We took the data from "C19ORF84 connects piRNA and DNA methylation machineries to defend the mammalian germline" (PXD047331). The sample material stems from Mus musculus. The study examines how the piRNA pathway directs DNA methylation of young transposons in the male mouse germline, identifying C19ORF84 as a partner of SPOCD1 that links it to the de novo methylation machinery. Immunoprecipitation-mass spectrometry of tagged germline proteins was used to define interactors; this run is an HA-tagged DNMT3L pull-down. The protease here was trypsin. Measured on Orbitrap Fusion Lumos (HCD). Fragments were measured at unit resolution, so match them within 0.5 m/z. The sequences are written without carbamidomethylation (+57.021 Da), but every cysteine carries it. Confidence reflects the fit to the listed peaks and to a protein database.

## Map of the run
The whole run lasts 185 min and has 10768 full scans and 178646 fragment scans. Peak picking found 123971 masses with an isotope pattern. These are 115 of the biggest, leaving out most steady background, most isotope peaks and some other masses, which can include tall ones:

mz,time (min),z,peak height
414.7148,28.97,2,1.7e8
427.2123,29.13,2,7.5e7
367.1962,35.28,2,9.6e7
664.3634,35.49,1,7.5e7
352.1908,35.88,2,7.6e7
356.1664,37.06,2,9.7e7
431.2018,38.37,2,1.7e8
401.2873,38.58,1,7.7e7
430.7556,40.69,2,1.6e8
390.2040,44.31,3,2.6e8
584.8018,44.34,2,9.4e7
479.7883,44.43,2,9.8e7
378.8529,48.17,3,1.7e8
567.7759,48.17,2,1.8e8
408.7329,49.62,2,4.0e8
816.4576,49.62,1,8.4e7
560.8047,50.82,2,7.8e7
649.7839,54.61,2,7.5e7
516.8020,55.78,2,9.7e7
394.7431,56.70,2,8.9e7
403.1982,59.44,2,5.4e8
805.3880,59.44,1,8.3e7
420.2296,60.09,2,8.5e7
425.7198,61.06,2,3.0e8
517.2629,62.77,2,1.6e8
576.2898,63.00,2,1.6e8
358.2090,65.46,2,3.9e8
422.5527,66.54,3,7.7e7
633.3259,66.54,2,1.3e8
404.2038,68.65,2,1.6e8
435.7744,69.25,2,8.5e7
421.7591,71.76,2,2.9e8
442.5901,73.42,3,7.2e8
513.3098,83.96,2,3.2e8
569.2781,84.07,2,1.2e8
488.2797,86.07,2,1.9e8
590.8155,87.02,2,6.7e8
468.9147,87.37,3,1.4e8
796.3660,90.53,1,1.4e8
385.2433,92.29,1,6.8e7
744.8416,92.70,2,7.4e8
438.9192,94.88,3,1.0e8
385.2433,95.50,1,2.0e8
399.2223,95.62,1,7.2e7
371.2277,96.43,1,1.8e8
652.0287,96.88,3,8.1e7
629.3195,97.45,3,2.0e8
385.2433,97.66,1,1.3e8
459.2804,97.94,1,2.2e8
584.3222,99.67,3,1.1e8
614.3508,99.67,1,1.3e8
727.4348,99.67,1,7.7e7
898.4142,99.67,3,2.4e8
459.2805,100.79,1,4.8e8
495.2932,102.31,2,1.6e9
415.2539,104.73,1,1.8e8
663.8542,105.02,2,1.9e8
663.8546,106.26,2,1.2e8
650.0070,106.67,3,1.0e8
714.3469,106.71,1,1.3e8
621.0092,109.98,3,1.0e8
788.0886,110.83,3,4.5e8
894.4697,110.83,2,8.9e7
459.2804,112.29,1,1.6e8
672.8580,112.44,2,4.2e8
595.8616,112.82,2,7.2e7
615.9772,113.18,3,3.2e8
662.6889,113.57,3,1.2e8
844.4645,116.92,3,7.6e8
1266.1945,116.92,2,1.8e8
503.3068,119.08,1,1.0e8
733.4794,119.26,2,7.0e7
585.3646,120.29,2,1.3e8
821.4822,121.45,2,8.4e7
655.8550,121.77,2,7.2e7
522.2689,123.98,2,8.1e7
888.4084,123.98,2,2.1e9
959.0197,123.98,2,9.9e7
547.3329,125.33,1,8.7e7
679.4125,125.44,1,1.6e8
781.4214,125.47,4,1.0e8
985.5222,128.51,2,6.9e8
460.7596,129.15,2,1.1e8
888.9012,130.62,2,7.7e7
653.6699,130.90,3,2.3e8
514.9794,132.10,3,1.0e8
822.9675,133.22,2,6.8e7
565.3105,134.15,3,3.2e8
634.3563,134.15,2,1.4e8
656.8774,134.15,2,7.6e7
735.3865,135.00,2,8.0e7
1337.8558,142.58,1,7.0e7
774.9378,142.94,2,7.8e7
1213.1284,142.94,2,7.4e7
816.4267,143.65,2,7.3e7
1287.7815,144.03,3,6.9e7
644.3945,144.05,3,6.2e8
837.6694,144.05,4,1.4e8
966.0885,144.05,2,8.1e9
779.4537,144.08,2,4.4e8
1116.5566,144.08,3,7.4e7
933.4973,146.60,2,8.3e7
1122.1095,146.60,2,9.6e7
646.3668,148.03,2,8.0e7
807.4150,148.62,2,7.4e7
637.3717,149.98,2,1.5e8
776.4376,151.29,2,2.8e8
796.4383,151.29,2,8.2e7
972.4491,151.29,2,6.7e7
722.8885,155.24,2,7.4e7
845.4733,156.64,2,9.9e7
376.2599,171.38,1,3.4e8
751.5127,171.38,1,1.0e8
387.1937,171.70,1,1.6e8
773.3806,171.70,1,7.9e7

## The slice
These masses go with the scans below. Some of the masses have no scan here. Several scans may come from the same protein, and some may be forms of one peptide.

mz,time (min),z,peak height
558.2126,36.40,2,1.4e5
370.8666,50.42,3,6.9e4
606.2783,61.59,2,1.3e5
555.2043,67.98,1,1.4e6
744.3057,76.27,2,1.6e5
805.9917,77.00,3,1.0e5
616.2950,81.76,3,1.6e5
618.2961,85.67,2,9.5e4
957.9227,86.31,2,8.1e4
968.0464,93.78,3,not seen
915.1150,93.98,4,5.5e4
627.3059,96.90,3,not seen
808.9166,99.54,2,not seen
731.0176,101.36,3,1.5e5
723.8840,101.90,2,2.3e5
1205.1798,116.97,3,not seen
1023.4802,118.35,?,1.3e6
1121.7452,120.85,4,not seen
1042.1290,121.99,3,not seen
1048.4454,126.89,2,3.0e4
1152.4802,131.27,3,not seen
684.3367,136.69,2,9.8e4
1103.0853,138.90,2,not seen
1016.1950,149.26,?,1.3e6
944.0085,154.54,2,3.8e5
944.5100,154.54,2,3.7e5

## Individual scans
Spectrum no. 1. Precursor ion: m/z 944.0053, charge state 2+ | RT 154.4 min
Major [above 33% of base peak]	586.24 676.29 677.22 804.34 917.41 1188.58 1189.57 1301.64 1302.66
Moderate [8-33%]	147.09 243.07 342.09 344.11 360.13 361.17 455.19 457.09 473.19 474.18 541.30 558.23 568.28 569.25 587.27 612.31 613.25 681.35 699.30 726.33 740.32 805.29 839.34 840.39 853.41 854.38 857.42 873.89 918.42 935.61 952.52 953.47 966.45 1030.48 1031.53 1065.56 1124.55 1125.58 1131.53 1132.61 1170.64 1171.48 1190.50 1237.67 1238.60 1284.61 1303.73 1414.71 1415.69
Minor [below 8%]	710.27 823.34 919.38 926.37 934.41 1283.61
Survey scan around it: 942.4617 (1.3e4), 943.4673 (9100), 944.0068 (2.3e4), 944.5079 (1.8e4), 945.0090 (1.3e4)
Best hit: ETELLLGTLLQPAM(+15.99)WR - 99%
Source protein: Undifferentiated embryonic cell transcription factor 1 (Utf1, Q6J1H4)
Ion assignments: {"342.09": "b3-H2O", "344.11": "y2-NH3", "360.13": "b3", "361.17": "y2", "455.19": "b4-H2O", "473.19": "b4", "474.18": "b4 M+1", "558.23": "a5", "568.28": "b5-H2O", "569.25": "b5-H2O M+1", "586.24": "b5", "587.27": "b5 M+1", "676.29": "y5", "677.22": "y5 M+1", "681.35": "b6-H2O", "699.30": "b6", "804.34": "y6", "805.29": "y6 M+1", "839.34": "b8-H2O", "840.39": "b8-H2O M+1", "857.42": "b8", "917.41": "y7", "918.42": "y7 M+1", "952.52": "b9-H2O", "953.47": "b9-H2O M+1", "1030.48": "y8", "1031.53": "y8 M+1", "1065.56": "b10-H2O", "1131.53": "y9", "1132.61": "y9 M+1", "1188.58": "y10", "1189.57": "y10 M+1", "1283.61": "y11-H2O", "1284.61": "y11-NH3", "1301.64": "y11", "1302.66": "y11 M+1", "1414.71": "y12", "1415.69": "y12 M+1"}

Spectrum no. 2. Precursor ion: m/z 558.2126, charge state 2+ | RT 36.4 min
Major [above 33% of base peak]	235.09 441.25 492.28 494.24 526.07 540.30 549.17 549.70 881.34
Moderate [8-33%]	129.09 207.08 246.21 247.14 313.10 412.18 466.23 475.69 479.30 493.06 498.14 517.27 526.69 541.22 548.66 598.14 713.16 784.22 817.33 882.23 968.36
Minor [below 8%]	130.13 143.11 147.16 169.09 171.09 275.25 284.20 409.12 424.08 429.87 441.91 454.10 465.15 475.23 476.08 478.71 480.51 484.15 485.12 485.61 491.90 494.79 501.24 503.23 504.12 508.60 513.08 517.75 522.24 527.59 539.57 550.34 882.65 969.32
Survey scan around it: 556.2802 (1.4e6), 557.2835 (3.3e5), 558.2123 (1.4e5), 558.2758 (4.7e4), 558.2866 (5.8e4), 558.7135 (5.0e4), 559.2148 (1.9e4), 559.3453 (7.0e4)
Best hit: M(+15.99)SPADGSM(+15.99)CK - 99%
Source protein: Spondin-1 (Spon1, Q8VCC9)
Ion assignments: {"129.09": "y1-H2O", "147.16": "y1", "207.08": "a2", "235.09": "b2", "441.25": "y8++", "454.10": "y3", "475.69": "y9-H2O++", "541.22": "y4", "549.17": "precursor-H2O++", "598.14": "y5", "713.16": "y6", "784.22": "y7", "881.34": "y8", "882.23": "y8 M+1", "968.36": "y9", "969.32": "b9"}

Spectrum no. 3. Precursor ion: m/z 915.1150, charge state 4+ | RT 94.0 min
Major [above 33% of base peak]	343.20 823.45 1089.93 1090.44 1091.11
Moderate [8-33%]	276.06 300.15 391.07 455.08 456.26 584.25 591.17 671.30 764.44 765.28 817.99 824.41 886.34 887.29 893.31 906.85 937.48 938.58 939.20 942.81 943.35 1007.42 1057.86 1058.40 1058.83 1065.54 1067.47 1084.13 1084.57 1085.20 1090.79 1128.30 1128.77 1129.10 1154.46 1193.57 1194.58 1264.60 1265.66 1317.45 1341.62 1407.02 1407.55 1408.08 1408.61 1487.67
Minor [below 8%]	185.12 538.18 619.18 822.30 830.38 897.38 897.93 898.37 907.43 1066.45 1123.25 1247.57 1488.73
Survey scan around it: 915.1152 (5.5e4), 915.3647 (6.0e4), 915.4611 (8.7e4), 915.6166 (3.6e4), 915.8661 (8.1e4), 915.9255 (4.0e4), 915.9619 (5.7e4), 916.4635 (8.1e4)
Best hit: DCDPGYHPGPEGTCDDIDECREYGSAICGAQR - 90%
Source protein: Latent-transforming growth factor beta-binding protein 4 (Ltbp4, Q8K4G1)
Ion assignments: {"276.06": "b2", "391.07": "b3", "591.17": "y5", "764.44": "y13++", "886.34": "y15++", "887.29": "b16++ or y23+++", "943.35": "y16++", "1058.40": "y18++", "1089.93": "y29+++", "1128.30": "y30+++", "1193.57": "y11-H2O", "1194.58": "y11-H2O M+1", "1264.60": "b12-H2O", "1265.66": "b12-H2O M+1", "1407.55": "y25++"}

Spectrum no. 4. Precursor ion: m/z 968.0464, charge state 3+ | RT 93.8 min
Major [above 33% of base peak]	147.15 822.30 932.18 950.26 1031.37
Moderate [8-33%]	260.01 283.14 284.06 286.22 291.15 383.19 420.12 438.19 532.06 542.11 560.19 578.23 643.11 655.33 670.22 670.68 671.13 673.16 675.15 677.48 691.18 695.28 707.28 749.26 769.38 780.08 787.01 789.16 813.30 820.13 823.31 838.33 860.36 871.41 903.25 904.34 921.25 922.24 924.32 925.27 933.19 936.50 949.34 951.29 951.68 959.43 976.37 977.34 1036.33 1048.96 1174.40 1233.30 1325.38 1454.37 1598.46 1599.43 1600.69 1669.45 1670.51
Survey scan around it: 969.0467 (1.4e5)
Best hit: CVCPTGFQPNAAGSECEDVDECENR at M+1 - 99%
Source protein: Latent-transforming growth factor beta-binding protein 4 (Ltbp4, Q8K4G1)
Ion assignments: {"260.01": "b2", "420.12": "b3", "560.19": "y4-H2O", "578.23": "y4", "675.15": "b6", "707.28": "y5", "822.30": "b7 or y6", "903.25": "y7-H2O", "921.25": "y7", "924.32": "b17-H2O++", "950.26": "b8", "951.29": "b8 M+1", "976.37": "y17++", "1031.37": "b19-H2O++ or y18-H2O++", "1036.33": "y8", "1325.38": "y10", "1454.37": "y11", "1598.46": "y13", "1599.43": "y13 M+1", "1669.45": "y14"}

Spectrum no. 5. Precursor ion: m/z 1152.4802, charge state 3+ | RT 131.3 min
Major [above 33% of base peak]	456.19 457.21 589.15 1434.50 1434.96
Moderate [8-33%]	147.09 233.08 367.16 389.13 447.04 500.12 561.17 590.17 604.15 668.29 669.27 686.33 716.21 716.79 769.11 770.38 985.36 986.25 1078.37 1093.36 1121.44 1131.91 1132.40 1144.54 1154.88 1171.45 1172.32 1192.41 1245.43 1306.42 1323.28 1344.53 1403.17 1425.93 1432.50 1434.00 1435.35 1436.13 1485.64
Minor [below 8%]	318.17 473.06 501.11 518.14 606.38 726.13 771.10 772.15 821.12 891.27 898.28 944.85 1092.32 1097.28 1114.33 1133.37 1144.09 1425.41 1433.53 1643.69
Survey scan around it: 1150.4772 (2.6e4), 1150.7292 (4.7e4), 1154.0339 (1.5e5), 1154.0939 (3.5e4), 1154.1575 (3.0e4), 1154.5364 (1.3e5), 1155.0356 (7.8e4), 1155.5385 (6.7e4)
Best hit: EAPYGAPPFDM(+15.99)PDFEDDGGPYGESETPDPPSR - 90%
Source protein: Latent-transforming growth factor beta-binding protein 4 (Ltbp4, Q8K4G1)
Ion assignments: {"456.19": "y4", "457.21": "y4 M+1", "500.12": "b5-H2O", "518.14": "b5", "561.17": "a6", "589.15": "b6", "668.29": "y6", "669.27": "y6 M+1", "686.33": "b7", "716.79": "y13++", "985.36": "y9", "986.25": "y9 M+1", "1114.33": "y10", "1132.40": "y21++", "1171.45": "y11", "1172.32": "y11 M+1", "1192.41": "b11", "1434.50": "y26++", "1643.69": "y16-NH3"}

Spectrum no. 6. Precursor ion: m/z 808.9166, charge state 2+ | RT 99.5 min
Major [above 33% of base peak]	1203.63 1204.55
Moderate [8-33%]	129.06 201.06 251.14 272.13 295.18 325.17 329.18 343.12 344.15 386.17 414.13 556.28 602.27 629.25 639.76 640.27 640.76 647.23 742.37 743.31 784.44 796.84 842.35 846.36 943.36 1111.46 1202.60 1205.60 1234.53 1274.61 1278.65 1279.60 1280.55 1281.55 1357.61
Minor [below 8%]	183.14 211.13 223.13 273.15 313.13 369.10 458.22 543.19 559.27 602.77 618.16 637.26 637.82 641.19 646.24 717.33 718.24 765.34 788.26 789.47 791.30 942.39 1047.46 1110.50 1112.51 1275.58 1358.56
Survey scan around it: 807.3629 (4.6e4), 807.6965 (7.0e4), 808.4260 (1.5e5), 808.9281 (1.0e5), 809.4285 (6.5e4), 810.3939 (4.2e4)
Best hit: unknown

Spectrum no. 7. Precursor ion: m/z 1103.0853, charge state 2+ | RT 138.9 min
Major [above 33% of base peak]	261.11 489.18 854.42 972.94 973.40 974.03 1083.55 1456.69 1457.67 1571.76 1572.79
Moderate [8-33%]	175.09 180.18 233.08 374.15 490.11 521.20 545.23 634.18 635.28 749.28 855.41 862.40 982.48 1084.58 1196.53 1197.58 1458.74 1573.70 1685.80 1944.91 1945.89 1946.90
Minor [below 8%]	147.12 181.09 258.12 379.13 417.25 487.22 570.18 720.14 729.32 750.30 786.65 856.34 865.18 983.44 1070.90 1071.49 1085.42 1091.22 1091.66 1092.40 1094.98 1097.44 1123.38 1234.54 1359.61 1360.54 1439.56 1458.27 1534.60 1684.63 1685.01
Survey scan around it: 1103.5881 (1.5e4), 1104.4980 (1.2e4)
Best hit: LM(+15.99)PYLDPYITQPVIQIER - 99%
Source protein: Phosphoinositide 3-kinase regulatory subunit 4 (Pik3r4, Q8VD65)
Ion assignments: {"175.09": "y1", "233.08": "a2", "261.11": "b2", "417.25": "y3", "521.20": "b4", "545.23": "y4", "634.18": "b5", "729.32": "y12++", "749.28": "b6", "750.30": "b6 M+1", "786.65": "y13++", "854.42": "y7", "855.41": "y7 M+1", "973.40": "y16++", "982.48": "y8", "983.44": "y8 M+1", "1083.55": "y9", "1084.58": "y9 M+1", "1196.53": "y10", "1197.58": "y10 M+1", "1359.61": "y11", "1360.54": "y11 M+1", "1456.69": "y12", "1457.67": "y12 M+1", "1571.76": "y13", "1572.79": "y13 M+1", "1685.01": "y14", "1944.91": "y16", "1945.89": "y16 M+1"}

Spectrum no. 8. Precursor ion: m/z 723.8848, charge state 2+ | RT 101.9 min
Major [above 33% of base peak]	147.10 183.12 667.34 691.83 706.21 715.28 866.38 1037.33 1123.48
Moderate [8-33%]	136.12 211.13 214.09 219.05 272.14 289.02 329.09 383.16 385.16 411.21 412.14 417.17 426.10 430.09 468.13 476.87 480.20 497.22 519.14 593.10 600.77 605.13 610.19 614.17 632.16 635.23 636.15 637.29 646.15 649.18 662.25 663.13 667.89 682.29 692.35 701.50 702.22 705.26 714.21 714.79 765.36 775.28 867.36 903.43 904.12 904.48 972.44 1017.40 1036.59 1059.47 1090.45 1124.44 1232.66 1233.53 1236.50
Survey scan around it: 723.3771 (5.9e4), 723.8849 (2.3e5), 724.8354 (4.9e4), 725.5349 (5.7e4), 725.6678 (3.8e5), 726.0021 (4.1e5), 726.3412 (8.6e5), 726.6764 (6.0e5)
Best hit: LPLSGLTEGVGM(+15.99)TR - 99%
Source protein: Centrosomal protein of 85 kDa (Cep85, Q8BMK0)
Ion assignments: {"183.12": "a2", "211.13": "b2", "383.16": "y7++ or a4", "411.21": "b4", "468.13": "b5", "480.20": "y4", "636.15": "y6", "667.34": "y13++", "682.29": "b7", "714.79": "precursor-H2O++", "765.36": "y7", "866.38": "y8", "867.36": "y8 M+1", "1036.59": "y10", "1123.48": "y11", "1124.44": "y11 M+1", "1236.50": "y12"}

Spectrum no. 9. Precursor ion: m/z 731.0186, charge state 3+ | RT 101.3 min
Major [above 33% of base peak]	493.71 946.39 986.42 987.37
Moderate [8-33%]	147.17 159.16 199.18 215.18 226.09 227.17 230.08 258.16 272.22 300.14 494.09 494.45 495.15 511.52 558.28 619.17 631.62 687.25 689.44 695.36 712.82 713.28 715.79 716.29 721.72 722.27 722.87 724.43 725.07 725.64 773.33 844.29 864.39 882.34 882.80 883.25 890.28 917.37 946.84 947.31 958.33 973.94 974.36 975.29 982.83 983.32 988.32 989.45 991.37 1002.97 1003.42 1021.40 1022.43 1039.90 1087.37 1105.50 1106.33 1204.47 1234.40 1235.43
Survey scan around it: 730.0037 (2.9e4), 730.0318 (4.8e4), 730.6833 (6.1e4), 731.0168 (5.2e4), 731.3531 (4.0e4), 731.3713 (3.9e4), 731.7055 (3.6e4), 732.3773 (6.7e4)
Best hit: TIQM(+15.99)EPQFGGVPCPETVQR at M+1 - 45%
Source protein: Spondin-1 (Spon1, Q8VCC9), if the peptide is right
Ion assignments: {"215.18": "b2", "493.71": "y8++", "619.17": "b5", "716.29": "b6", "844.29": "b7 or b15++", "974.36": "b8-NH3", "975.29": "b8-NH3 M+1", "986.42": "y8", "987.37": "y8 M+1", "991.37": "b8", "1105.50": "b10", "1106.33": "b10 M+1", "1204.47": "b11"}

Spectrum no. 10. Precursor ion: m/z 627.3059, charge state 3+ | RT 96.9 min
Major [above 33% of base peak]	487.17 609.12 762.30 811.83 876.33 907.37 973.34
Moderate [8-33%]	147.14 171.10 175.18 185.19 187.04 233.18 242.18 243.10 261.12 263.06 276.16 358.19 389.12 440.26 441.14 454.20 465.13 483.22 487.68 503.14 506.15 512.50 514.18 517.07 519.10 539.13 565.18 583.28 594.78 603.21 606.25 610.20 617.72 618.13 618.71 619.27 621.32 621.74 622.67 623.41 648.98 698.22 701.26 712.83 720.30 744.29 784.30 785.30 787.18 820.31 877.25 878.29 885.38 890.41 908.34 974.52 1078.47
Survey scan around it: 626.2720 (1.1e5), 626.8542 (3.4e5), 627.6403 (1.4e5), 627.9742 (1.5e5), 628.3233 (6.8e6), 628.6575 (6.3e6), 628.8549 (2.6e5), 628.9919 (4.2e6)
Best hit: LKFPSGNYPPCLDDTR - 99%
Source protein: Glutathione S-transferase LANCL1 (Lancl1, O89112)
Ion assignments: {"175.18": "y1", "242.18": "b2", "276.16": "y2", "389.12": "b3", "454.20": "b8++", "487.17": "y8++", "506.15": "y4", "619.27": "y5", "621.32": "precursor-H2O+++", "698.22": "y12++", "744.29": "b7", "820.31": "y14++", "876.33": "y7", "877.25": "y7 M+1", "907.37": "b8", "908.34": "b8 M+1", "973.34": "y8", "974.52": "y8 M+1"}

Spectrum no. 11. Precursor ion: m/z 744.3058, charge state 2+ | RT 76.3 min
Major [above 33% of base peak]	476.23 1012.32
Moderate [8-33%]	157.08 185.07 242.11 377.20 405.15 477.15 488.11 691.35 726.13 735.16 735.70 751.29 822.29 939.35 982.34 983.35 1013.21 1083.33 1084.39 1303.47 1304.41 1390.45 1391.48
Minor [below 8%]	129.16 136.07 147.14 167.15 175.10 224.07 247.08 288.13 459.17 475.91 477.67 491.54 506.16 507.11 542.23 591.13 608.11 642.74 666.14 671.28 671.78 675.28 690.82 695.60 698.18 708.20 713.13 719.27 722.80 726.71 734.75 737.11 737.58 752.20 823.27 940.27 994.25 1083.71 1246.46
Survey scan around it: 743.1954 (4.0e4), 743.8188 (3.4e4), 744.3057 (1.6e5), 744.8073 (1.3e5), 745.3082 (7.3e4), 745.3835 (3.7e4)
Best hit: PSGYTCACDPGFR - 99%
Source protein: Latent-transforming growth factor beta-binding protein 4 (Ltbp4, Q8K4G1)
Ion assignments: {"136.07": "Imm-Y", "157.08": "a2 or y1-H2O", "167.15": "b2-H2O", "175.10": "y1", "185.07": "b2", "224.07": "b3-H2O", "242.11": "b3", "377.20": "a4", "405.15": "b4", "459.17": "y4-NH3", "476.23": "y4", "477.15": "y4 M+1", "488.11": "b5-H2O", "506.16": "b5", "507.11": "b5 M+1", "542.23": "y9++", "591.13": "y5", "666.14": "b6", "719.27": "b7-H2O", "735.16": "precursor-H2O++", "751.29": "y6", "752.20": "y6 M+1", "822.29": "y7", "823.27": "y7 M+1", "982.34": "y8", "983.35": "y8 M+1", "994.25": "b9-H2O", "1012.32": "b9", "1013.21": "b9 M+1", "1083.33": "y9", "1246.46": "y10", "1303.47": "y11", "1304.41": "y11 M+1", "1390.45": "y12", "1391.48": "y12 M+1"}

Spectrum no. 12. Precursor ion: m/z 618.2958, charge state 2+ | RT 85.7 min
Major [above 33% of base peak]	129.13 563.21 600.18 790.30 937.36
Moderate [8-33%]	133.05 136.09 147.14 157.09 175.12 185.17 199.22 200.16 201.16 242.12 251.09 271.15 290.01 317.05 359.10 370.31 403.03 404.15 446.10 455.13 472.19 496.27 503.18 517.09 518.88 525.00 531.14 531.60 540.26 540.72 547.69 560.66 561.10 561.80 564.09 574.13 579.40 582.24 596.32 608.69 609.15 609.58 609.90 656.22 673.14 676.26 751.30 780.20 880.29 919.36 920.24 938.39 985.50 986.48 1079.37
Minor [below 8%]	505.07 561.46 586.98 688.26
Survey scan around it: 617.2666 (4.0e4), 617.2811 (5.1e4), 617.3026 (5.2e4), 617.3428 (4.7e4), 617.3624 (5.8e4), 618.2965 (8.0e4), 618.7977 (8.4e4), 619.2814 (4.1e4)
Best hit: GVCENLPGSFR - 99%
Source protein: Latent-transforming growth factor beta-binding protein 4 (Ltbp4, Q8K4G1)
Ion assignments: {"129.13": "a2", "157.09": "b2", "175.12": "y1", "317.05": "b3", "446.10": "b4", "540.26": "y9++", "563.21": "y5", "564.09": "y5 M+1", "609.15": "precursor-H2O++", "656.22": "b6-NH3", "673.14": "b6", "676.26": "y6", "790.30": "y7", "919.36": "y8", "920.24": "y8 M+1", "1079.37": "y9"}

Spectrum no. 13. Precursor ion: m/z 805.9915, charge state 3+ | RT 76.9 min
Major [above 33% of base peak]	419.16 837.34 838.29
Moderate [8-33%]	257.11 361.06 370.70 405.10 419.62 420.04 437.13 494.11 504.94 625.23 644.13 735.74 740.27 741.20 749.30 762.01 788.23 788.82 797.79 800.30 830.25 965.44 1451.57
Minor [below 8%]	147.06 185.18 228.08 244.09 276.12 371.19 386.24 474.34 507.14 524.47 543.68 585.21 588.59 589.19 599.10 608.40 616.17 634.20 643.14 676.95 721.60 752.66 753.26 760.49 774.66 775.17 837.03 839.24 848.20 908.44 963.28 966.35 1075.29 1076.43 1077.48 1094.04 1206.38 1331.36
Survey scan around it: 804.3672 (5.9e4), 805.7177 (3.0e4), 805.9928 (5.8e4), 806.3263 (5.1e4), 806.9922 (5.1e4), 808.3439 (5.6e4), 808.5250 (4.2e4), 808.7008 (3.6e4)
Best hit: GSACEEDVDECAQQPPPCGPGR - 90%
Source protein: Latent-transforming growth factor beta-binding protein 4 (Ltbp4, Q8K4G1)
Ion assignments: {"370.70": "y7++", "386.24": "y4", "419.16": "y8++", "504.94": "b5", "616.17": "b6-H2O", "625.23": "y6-H2O", "634.20": "b6", "643.14": "y6", "740.27": "y7", "741.20": "y7 M+1", "749.30": "b7", "800.30": "precursor-H2O+++", "830.25": "b8-H2O or b15-H2O++", "837.34": "y8", "838.29": "y8 M+1", "848.20": "b8", "963.28": "b9", "965.44": "y9", "966.35": "y9 M+1", "1451.57": "b13"}

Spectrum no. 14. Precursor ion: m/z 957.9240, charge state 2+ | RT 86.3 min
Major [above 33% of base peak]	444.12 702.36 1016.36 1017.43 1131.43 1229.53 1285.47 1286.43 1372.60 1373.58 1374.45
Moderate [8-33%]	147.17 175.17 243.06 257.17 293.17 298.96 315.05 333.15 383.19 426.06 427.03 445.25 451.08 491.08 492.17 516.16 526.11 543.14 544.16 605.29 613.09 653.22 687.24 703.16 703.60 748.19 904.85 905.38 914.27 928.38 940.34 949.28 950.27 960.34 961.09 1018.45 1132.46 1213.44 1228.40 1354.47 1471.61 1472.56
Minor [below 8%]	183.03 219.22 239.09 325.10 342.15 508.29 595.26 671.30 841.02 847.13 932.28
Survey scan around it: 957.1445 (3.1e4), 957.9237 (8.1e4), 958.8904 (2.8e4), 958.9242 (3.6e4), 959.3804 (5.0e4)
Best hit: NSNQVSGPN(+0.98)GPCPPGFER - 80%
Source protein: Latent-transforming growth factor beta-binding protein 4 (Ltbp4, Q8K4G1), if the peptide is right
Ion assignments: {"175.17": "y1", "298.96": "b3-NH3", "426.06": "b4-H2O", "444.12": "b4", "445.25": "b4 M+1", "451.08": "y3", "491.08": "y4-NH3", "508.29": "y4", "526.11": "b5-NH3", "543.14": "b5", "544.16": "b5 M+1", "605.29": "y5", "613.09": "b6-NH3", "687.24": "b7", "702.36": "y6", "703.16": "y6 M+1", "928.38": "a10", "1016.36": "y9", "1017.43": "y9 M+1", "1131.43": "y10", "1132.46": "y10 M+1", "1213.44": "b12", "1228.40": "y11", "1285.47": "y12", "1286.43": "y12 M+1", "1354.47": "y13-H2O", "1372.60": "y13", "1373.58": "y13 M+1", "1471.61": "y14", "1472.56": "y14 M+1"}

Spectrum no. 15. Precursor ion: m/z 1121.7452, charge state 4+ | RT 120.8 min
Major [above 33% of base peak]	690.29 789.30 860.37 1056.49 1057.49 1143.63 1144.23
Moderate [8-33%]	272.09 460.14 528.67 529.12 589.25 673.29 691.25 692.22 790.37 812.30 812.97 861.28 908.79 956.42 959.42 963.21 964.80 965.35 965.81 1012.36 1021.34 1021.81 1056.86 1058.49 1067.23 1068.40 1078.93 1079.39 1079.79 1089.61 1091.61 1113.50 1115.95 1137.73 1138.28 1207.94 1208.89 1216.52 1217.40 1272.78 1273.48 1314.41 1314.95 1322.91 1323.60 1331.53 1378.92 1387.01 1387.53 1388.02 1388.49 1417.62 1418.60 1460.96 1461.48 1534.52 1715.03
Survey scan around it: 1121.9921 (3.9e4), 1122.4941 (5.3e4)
Best hit: ENQEGDKEEDHAGTFQIIDEEETQFM(+15.99)SNCPVAVTESTPR - 99%
Source protein: Spondin-1 (Spon1, Q8VCC9)
Ion assignments: {"272.09": "y2", "460.14": "y4", "528.67": "y10++", "589.25": "y5", "673.29": "y6-NH3 or b6", "690.29": "y6", "691.25": "y6 M+1", "789.30": "y7", "790.37": "y7 M+1", "860.37": "y8", "861.28": "y8 M+1", "908.79": "b16++", "959.42": "y9", "965.35": "b17++", "1021.34": "b18++", "1056.49": "y10", "1078.93": "b19++", "1143.63": "b20++", "1207.94": "b21++", "1216.52": "y11", "1217.40": "y11 M+1", "1272.78": "b22++", "1387.53": "b24++", "1417.62": "y13", "1418.60": "y13 M+1", "1460.96": "b25++", "1534.52": "b26++", "1715.03": "b29++"}

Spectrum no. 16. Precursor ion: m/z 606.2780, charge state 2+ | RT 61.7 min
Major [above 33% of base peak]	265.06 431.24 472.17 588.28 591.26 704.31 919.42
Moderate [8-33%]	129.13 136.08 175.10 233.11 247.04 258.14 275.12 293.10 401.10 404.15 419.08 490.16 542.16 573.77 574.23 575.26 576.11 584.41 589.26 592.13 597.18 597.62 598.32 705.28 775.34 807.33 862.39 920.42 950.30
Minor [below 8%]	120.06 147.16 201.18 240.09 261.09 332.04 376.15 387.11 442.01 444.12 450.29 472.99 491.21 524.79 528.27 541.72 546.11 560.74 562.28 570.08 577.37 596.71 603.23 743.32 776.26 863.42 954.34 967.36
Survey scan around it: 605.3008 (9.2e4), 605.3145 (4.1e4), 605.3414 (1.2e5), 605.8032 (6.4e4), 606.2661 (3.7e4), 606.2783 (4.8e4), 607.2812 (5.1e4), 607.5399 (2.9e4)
Best hit: EYGSAICGAQR - 99%
Source protein: Latent-transforming growth factor beta-binding protein 4 (Ltbp4, Q8K4G1)
Ion assignments: {"136.08": "Imm-Y", "175.10": "y1", "265.06": "a2", "275.12": "b2-H2O", "293.10": "b2", "332.04": "b3-H2O", "419.08": "b4-H2O", "431.24": "y4", "490.16": "b5-H2O", "541.72": "y10++", "574.23": "y5-NH3", "591.26": "y5", "592.13": "y5 M+1", "597.18": "precursor-H2O++", "603.23": "b6-H2O", "704.31": "y6", "705.28": "y6 M+1", "775.34": "y7", "776.26": "y7 M+1", "862.39": "y8", "863.42": "y8 M+1", "919.42": "y9", "920.42": "y9 M+1"}

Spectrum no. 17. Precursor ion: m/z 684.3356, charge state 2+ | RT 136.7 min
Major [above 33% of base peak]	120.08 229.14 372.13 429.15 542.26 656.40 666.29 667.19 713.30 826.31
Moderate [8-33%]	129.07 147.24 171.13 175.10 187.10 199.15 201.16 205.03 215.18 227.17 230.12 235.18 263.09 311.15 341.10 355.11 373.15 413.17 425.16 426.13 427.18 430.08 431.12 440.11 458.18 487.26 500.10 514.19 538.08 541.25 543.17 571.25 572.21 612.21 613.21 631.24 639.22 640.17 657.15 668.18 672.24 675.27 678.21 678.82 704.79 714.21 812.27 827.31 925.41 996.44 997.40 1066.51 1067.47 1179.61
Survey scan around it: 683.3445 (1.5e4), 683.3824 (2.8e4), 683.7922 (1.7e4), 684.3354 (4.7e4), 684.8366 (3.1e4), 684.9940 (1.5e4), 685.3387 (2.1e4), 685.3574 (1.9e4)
Best hit: (-17.03)-QLM(+15.99)GLLGDDGPPR - 99%
Source protein: Undifferentiated embryonic cell transcription factor 1 (Utf1, Q6J1H4)
Ion assignments: {"175.10": "y1", "355.11": "b3-NH3", "372.13": "b3", "426.13": "y4", "429.15": "b4", "430.08": "b4 M+1", "514.19": "a5", "541.25": "y5", "542.26": "b5", "639.22": "y6-NH3", "656.40": "y6", "675.27": "precursor-H2O++", "713.30": "y7", "714.21": "y7 M+1", "826.31": "y8", "925.41": "b9-NH3", "996.44": "y10"}

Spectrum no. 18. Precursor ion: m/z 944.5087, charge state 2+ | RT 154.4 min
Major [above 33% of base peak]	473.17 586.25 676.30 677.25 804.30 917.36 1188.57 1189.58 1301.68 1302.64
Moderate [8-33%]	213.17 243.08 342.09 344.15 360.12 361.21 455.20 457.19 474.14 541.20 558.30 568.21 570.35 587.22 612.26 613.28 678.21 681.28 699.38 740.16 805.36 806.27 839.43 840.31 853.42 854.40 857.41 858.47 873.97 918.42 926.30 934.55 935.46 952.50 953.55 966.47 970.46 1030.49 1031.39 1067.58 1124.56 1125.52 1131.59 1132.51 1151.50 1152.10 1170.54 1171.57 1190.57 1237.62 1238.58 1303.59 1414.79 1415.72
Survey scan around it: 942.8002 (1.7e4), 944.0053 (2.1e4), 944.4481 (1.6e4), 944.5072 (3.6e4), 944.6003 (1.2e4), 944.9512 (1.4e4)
Best hit: ETELLLGTLLQPAM(+15.99)WR at M+1 - 95%
Source protein: Undifferentiated embryonic cell transcription factor 1 (Utf1, Q6J1H4)
Ion assignments: {"342.09": "b3-H2O", "344.15": "y2-NH3", "360.12": "b3", "361.21": "y2", "455.20": "b4-H2O", "473.17": "b4", "474.14": "b4 M+1", "558.30": "a5", "568.21": "b5-H2O", "586.25": "b5", "587.22": "b5 M+1", "676.30": "y5", "677.25": "y5 M+1", "681.28": "b6-H2O", "699.38": "b6", "804.30": "y6", "805.36": "y6 M+1", "839.43": "b8-H2O", "840.31": "b8-H2O M+1", "857.41": "b8", "858.47": "b8 M+1", "917.36": "y7", "918.42": "y7 M+1", "952.50": "b9-H2O", "953.55": "b9-H2O M+1", "970.46": "b9", "1030.49": "y8", "1031.39": "y8 M+1", "1131.59": "y9", "1132.51": "y9 M+1", "1170.54": "y10-H2O", "1188.57": "y10", "1189.58": "y10 M+1", "1301.68": "y11", "1302.64": "y11 M+1", "1414.79": "y12", "1415.72": "y12 M+1"}

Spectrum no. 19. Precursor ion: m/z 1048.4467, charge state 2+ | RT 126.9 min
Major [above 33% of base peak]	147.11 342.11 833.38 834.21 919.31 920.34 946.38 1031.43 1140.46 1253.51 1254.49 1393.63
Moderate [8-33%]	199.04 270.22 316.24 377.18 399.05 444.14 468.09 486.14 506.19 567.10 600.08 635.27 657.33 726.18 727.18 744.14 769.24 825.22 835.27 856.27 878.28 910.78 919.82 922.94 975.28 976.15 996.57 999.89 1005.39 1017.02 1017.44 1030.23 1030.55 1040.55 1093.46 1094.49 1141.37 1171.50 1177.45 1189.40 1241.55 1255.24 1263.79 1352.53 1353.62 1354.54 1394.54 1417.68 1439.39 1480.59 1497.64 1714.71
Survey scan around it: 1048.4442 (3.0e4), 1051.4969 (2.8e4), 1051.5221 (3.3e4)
Best hit: (-17.03)-QFPEDGSVCM(+15.99)LPTEETEK - 99%
Source protein: Spondin-1 (Spon1, Q8VCC9)
Ion assignments: {"147.11": "y1", "377.18": "y3", "468.09": "b4-NH3", "506.19": "y4", "600.08": "b5", "635.27": "y5", "657.33": "b6", "726.18": "b7-H2O", "744.14": "b7", "825.22": "b8-H2O", "833.38": "y7", "834.21": "y7 M+1", "919.31": "y16++", "946.38": "y8", "1093.46": "y9", "1094.49": "y9 M+1", "1253.51": "y10", "1254.49": "y10 M+1", "1352.53": "y11", "1353.62": "y11 M+1"}

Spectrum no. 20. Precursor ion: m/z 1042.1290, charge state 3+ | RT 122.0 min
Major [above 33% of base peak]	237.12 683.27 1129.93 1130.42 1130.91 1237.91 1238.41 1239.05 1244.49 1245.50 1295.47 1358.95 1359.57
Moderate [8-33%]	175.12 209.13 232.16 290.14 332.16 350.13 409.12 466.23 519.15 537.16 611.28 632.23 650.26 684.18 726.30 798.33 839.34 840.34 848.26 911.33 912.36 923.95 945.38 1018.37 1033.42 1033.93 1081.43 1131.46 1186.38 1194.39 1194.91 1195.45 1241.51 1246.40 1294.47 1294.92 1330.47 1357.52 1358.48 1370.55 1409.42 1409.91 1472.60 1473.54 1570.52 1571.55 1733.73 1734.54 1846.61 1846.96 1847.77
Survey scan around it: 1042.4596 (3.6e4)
Best hit: GSYTGALSEPYEGLEAEECGILDGCPHGR - 99%
Source protein: Latent-transforming growth factor beta-binding protein 4 (Ltbp4, Q8K4G1)
Ion assignments: {"175.12": "y1", "232.16": "y2", "290.14": "b3-H2O", "409.12": "b4", "466.23": "y4 or b5", "519.15": "b6-H2O", "537.16": "b6", "632.23": "b7-H2O", "650.26": "b7", "683.27": "y6", "684.18": "y6 M+1", "798.33": "y7", "848.26": "b9-H2O", "911.33": "y8", "912.36": "y8 M+1", "945.38": "b10-H2O", "1081.43": "y10 or y19++", "1130.42": "y20++", "1194.91": "y21++", "1238.41": "y22++", "1241.51": "y11", "1294.92": "y23++", "1330.47": "y24++ or b25++", "1358.95": "y25++", "1370.55": "y12", "1409.42": "y26++", "1570.52": "y14", "1571.55": "y14 M+1"}

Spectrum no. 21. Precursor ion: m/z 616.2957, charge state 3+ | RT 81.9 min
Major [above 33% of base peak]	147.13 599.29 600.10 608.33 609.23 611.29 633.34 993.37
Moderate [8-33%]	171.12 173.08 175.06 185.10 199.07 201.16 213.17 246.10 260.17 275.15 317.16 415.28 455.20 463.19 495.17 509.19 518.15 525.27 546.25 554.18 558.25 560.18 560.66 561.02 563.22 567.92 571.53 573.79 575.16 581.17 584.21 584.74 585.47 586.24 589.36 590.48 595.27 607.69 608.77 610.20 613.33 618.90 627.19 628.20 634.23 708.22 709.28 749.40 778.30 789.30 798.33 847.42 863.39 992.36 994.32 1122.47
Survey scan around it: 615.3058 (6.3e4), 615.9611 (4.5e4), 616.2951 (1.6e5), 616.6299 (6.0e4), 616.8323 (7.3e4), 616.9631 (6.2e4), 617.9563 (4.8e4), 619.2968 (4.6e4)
Best hit: none found

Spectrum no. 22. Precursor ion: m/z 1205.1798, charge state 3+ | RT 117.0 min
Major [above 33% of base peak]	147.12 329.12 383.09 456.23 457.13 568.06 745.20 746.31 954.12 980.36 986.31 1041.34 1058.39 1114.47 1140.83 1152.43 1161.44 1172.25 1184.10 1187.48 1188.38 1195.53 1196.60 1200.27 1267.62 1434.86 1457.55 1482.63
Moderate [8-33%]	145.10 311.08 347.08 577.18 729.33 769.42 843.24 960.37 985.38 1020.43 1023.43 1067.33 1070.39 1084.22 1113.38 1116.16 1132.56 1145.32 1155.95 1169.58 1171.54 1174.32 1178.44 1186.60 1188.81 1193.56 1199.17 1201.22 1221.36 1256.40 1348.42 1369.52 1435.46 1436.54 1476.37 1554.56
Best hit: REAPYGAPPFDM(+15.99)PDFEDDGGPYGESETPDPPSR at M+2 - 85%
Source protein: Latent-transforming growth factor beta-binding protein 4 (Ltbp4, Q8K4G1)
Ion assignments: {"329.12": "a3", "456.23": "y4", "457.13": "y4 M+1", "745.20": "b7", "769.42": "y7", "985.38": "y9", "1084.22": "y20++", "1114.47": "y10", "1132.56": "y21++", "1171.54": "y11", "1221.36": "b22++", "1348.42": "b12 or b25-H2O++"}

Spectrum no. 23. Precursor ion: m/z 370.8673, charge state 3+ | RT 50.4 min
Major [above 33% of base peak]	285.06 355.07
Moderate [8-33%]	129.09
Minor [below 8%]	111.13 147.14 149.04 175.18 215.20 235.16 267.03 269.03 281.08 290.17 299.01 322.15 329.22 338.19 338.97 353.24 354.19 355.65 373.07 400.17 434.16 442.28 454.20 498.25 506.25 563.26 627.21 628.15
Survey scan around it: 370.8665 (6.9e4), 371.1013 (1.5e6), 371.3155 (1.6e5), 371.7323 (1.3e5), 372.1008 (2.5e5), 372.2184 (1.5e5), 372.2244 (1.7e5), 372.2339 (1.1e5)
Best hit: RVPTPCAPGR - 90%
Source protein: Latent-transforming growth factor beta-binding protein 4 (Ltbp4, Q8K4G1)
Ion assignments: {"129.09": "a1 or b2++", "175.18": "y1", "353.24": "b3", "354.19": "b3 M+1"}

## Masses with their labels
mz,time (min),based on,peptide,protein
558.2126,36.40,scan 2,M(+15.99)SPADGSM(+15.99)CK,Spon1
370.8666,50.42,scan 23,RVPTPCAPGR,Ltbp4
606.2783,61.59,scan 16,EYGSAICGAQR,Ltbp4
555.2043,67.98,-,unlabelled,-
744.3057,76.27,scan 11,PSGYTCACDPGFR,Ltbp4
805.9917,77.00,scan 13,GSACEEDVDECAQQPPPCGPGR,Ltbp4
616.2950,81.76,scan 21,unlabelled,-
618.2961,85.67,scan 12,GVCENLPGSFR,Ltbp4
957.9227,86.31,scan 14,NSNQVSGPN(+0.98)GPCPPGFER (uncertain),"Ltbp4, if the peptide is right"
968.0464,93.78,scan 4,CVCPTGFQPNAAGSECEDVDECENR at M+1,Ltbp4
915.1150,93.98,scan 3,DCDPGYHPGPEGTCDDIDECREYGSAICGAQR,Ltbp4
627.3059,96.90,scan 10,LKFPSGNYPPCLDDTR,Lancl1
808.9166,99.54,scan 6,unlabelled,-
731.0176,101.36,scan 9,TIQM(+15.99)EPQFGGVPCPETVQR at M+1 (only a guess),"Spon1, if the peptide is right"
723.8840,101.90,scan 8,LPLSGLTEGVGM(+15.99)TR,Cep85
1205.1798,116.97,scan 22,REAPYGAPPFDM(+15.99)PDFEDDGGPYGESETPDPPSR at M+2,Ltbp4
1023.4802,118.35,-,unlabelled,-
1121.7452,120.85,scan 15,ENQEGDKEEDHAGTFQIIDEEETQFM(+15.99)SNCPVAVTESTPR,Spon1
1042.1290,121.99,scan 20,GSYTGALSEPYEGLEAEECGILDGCPHGR,Ltbp4
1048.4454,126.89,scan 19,(-17.03)-QFPEDGSVCM(+15.99)LPTEETEK,Spon1
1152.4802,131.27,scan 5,EAPYGAPPFDM(+15.99)PDFEDDGGPYGESETPDPPSR,Ltbp4
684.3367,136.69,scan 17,(-17.03)-QLM(+15.99)GLLGDDGPPR,Utf1
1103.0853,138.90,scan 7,LM(+15.99)PYLDPYITQPVIQIER,Pik3r4
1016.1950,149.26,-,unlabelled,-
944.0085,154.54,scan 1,ETELLLGTLLQPAM(+15.99)WR,Utf1
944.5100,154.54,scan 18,ETELLLGTLLQPAM(+15.99)WR at M+1,Utf1

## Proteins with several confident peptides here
- Scans 1, 17 and 18: 2 peptides of Undifferentiated embryonic cell transcription factor 1 (Utf1, Q6J1H4). These scans cover residues 67-82 and 142-154 of its 339 residues.
- Scans 2, 15 and 19: 3 peptides of Spondin-1 (Spon1, Q8VCC9). These scans cover residues 100-138, 530-547 and 587-596 of its 807 residues. Scan 9 may belong here too.
- Scans 3, 4, 5, 11, 12, 13, 16, 20, 22 and 23: 10 peptides of Latent-transforming growth factor beta-binding protein 4 (Ltbp4, Q8K4G1). These scans cover residues 608-620, 636-645, 728-738, 747-768, 820-844, 1032-1063, 1504-1536 and 1561-1589 of its 1666 residues. Scan 14 may belong here too.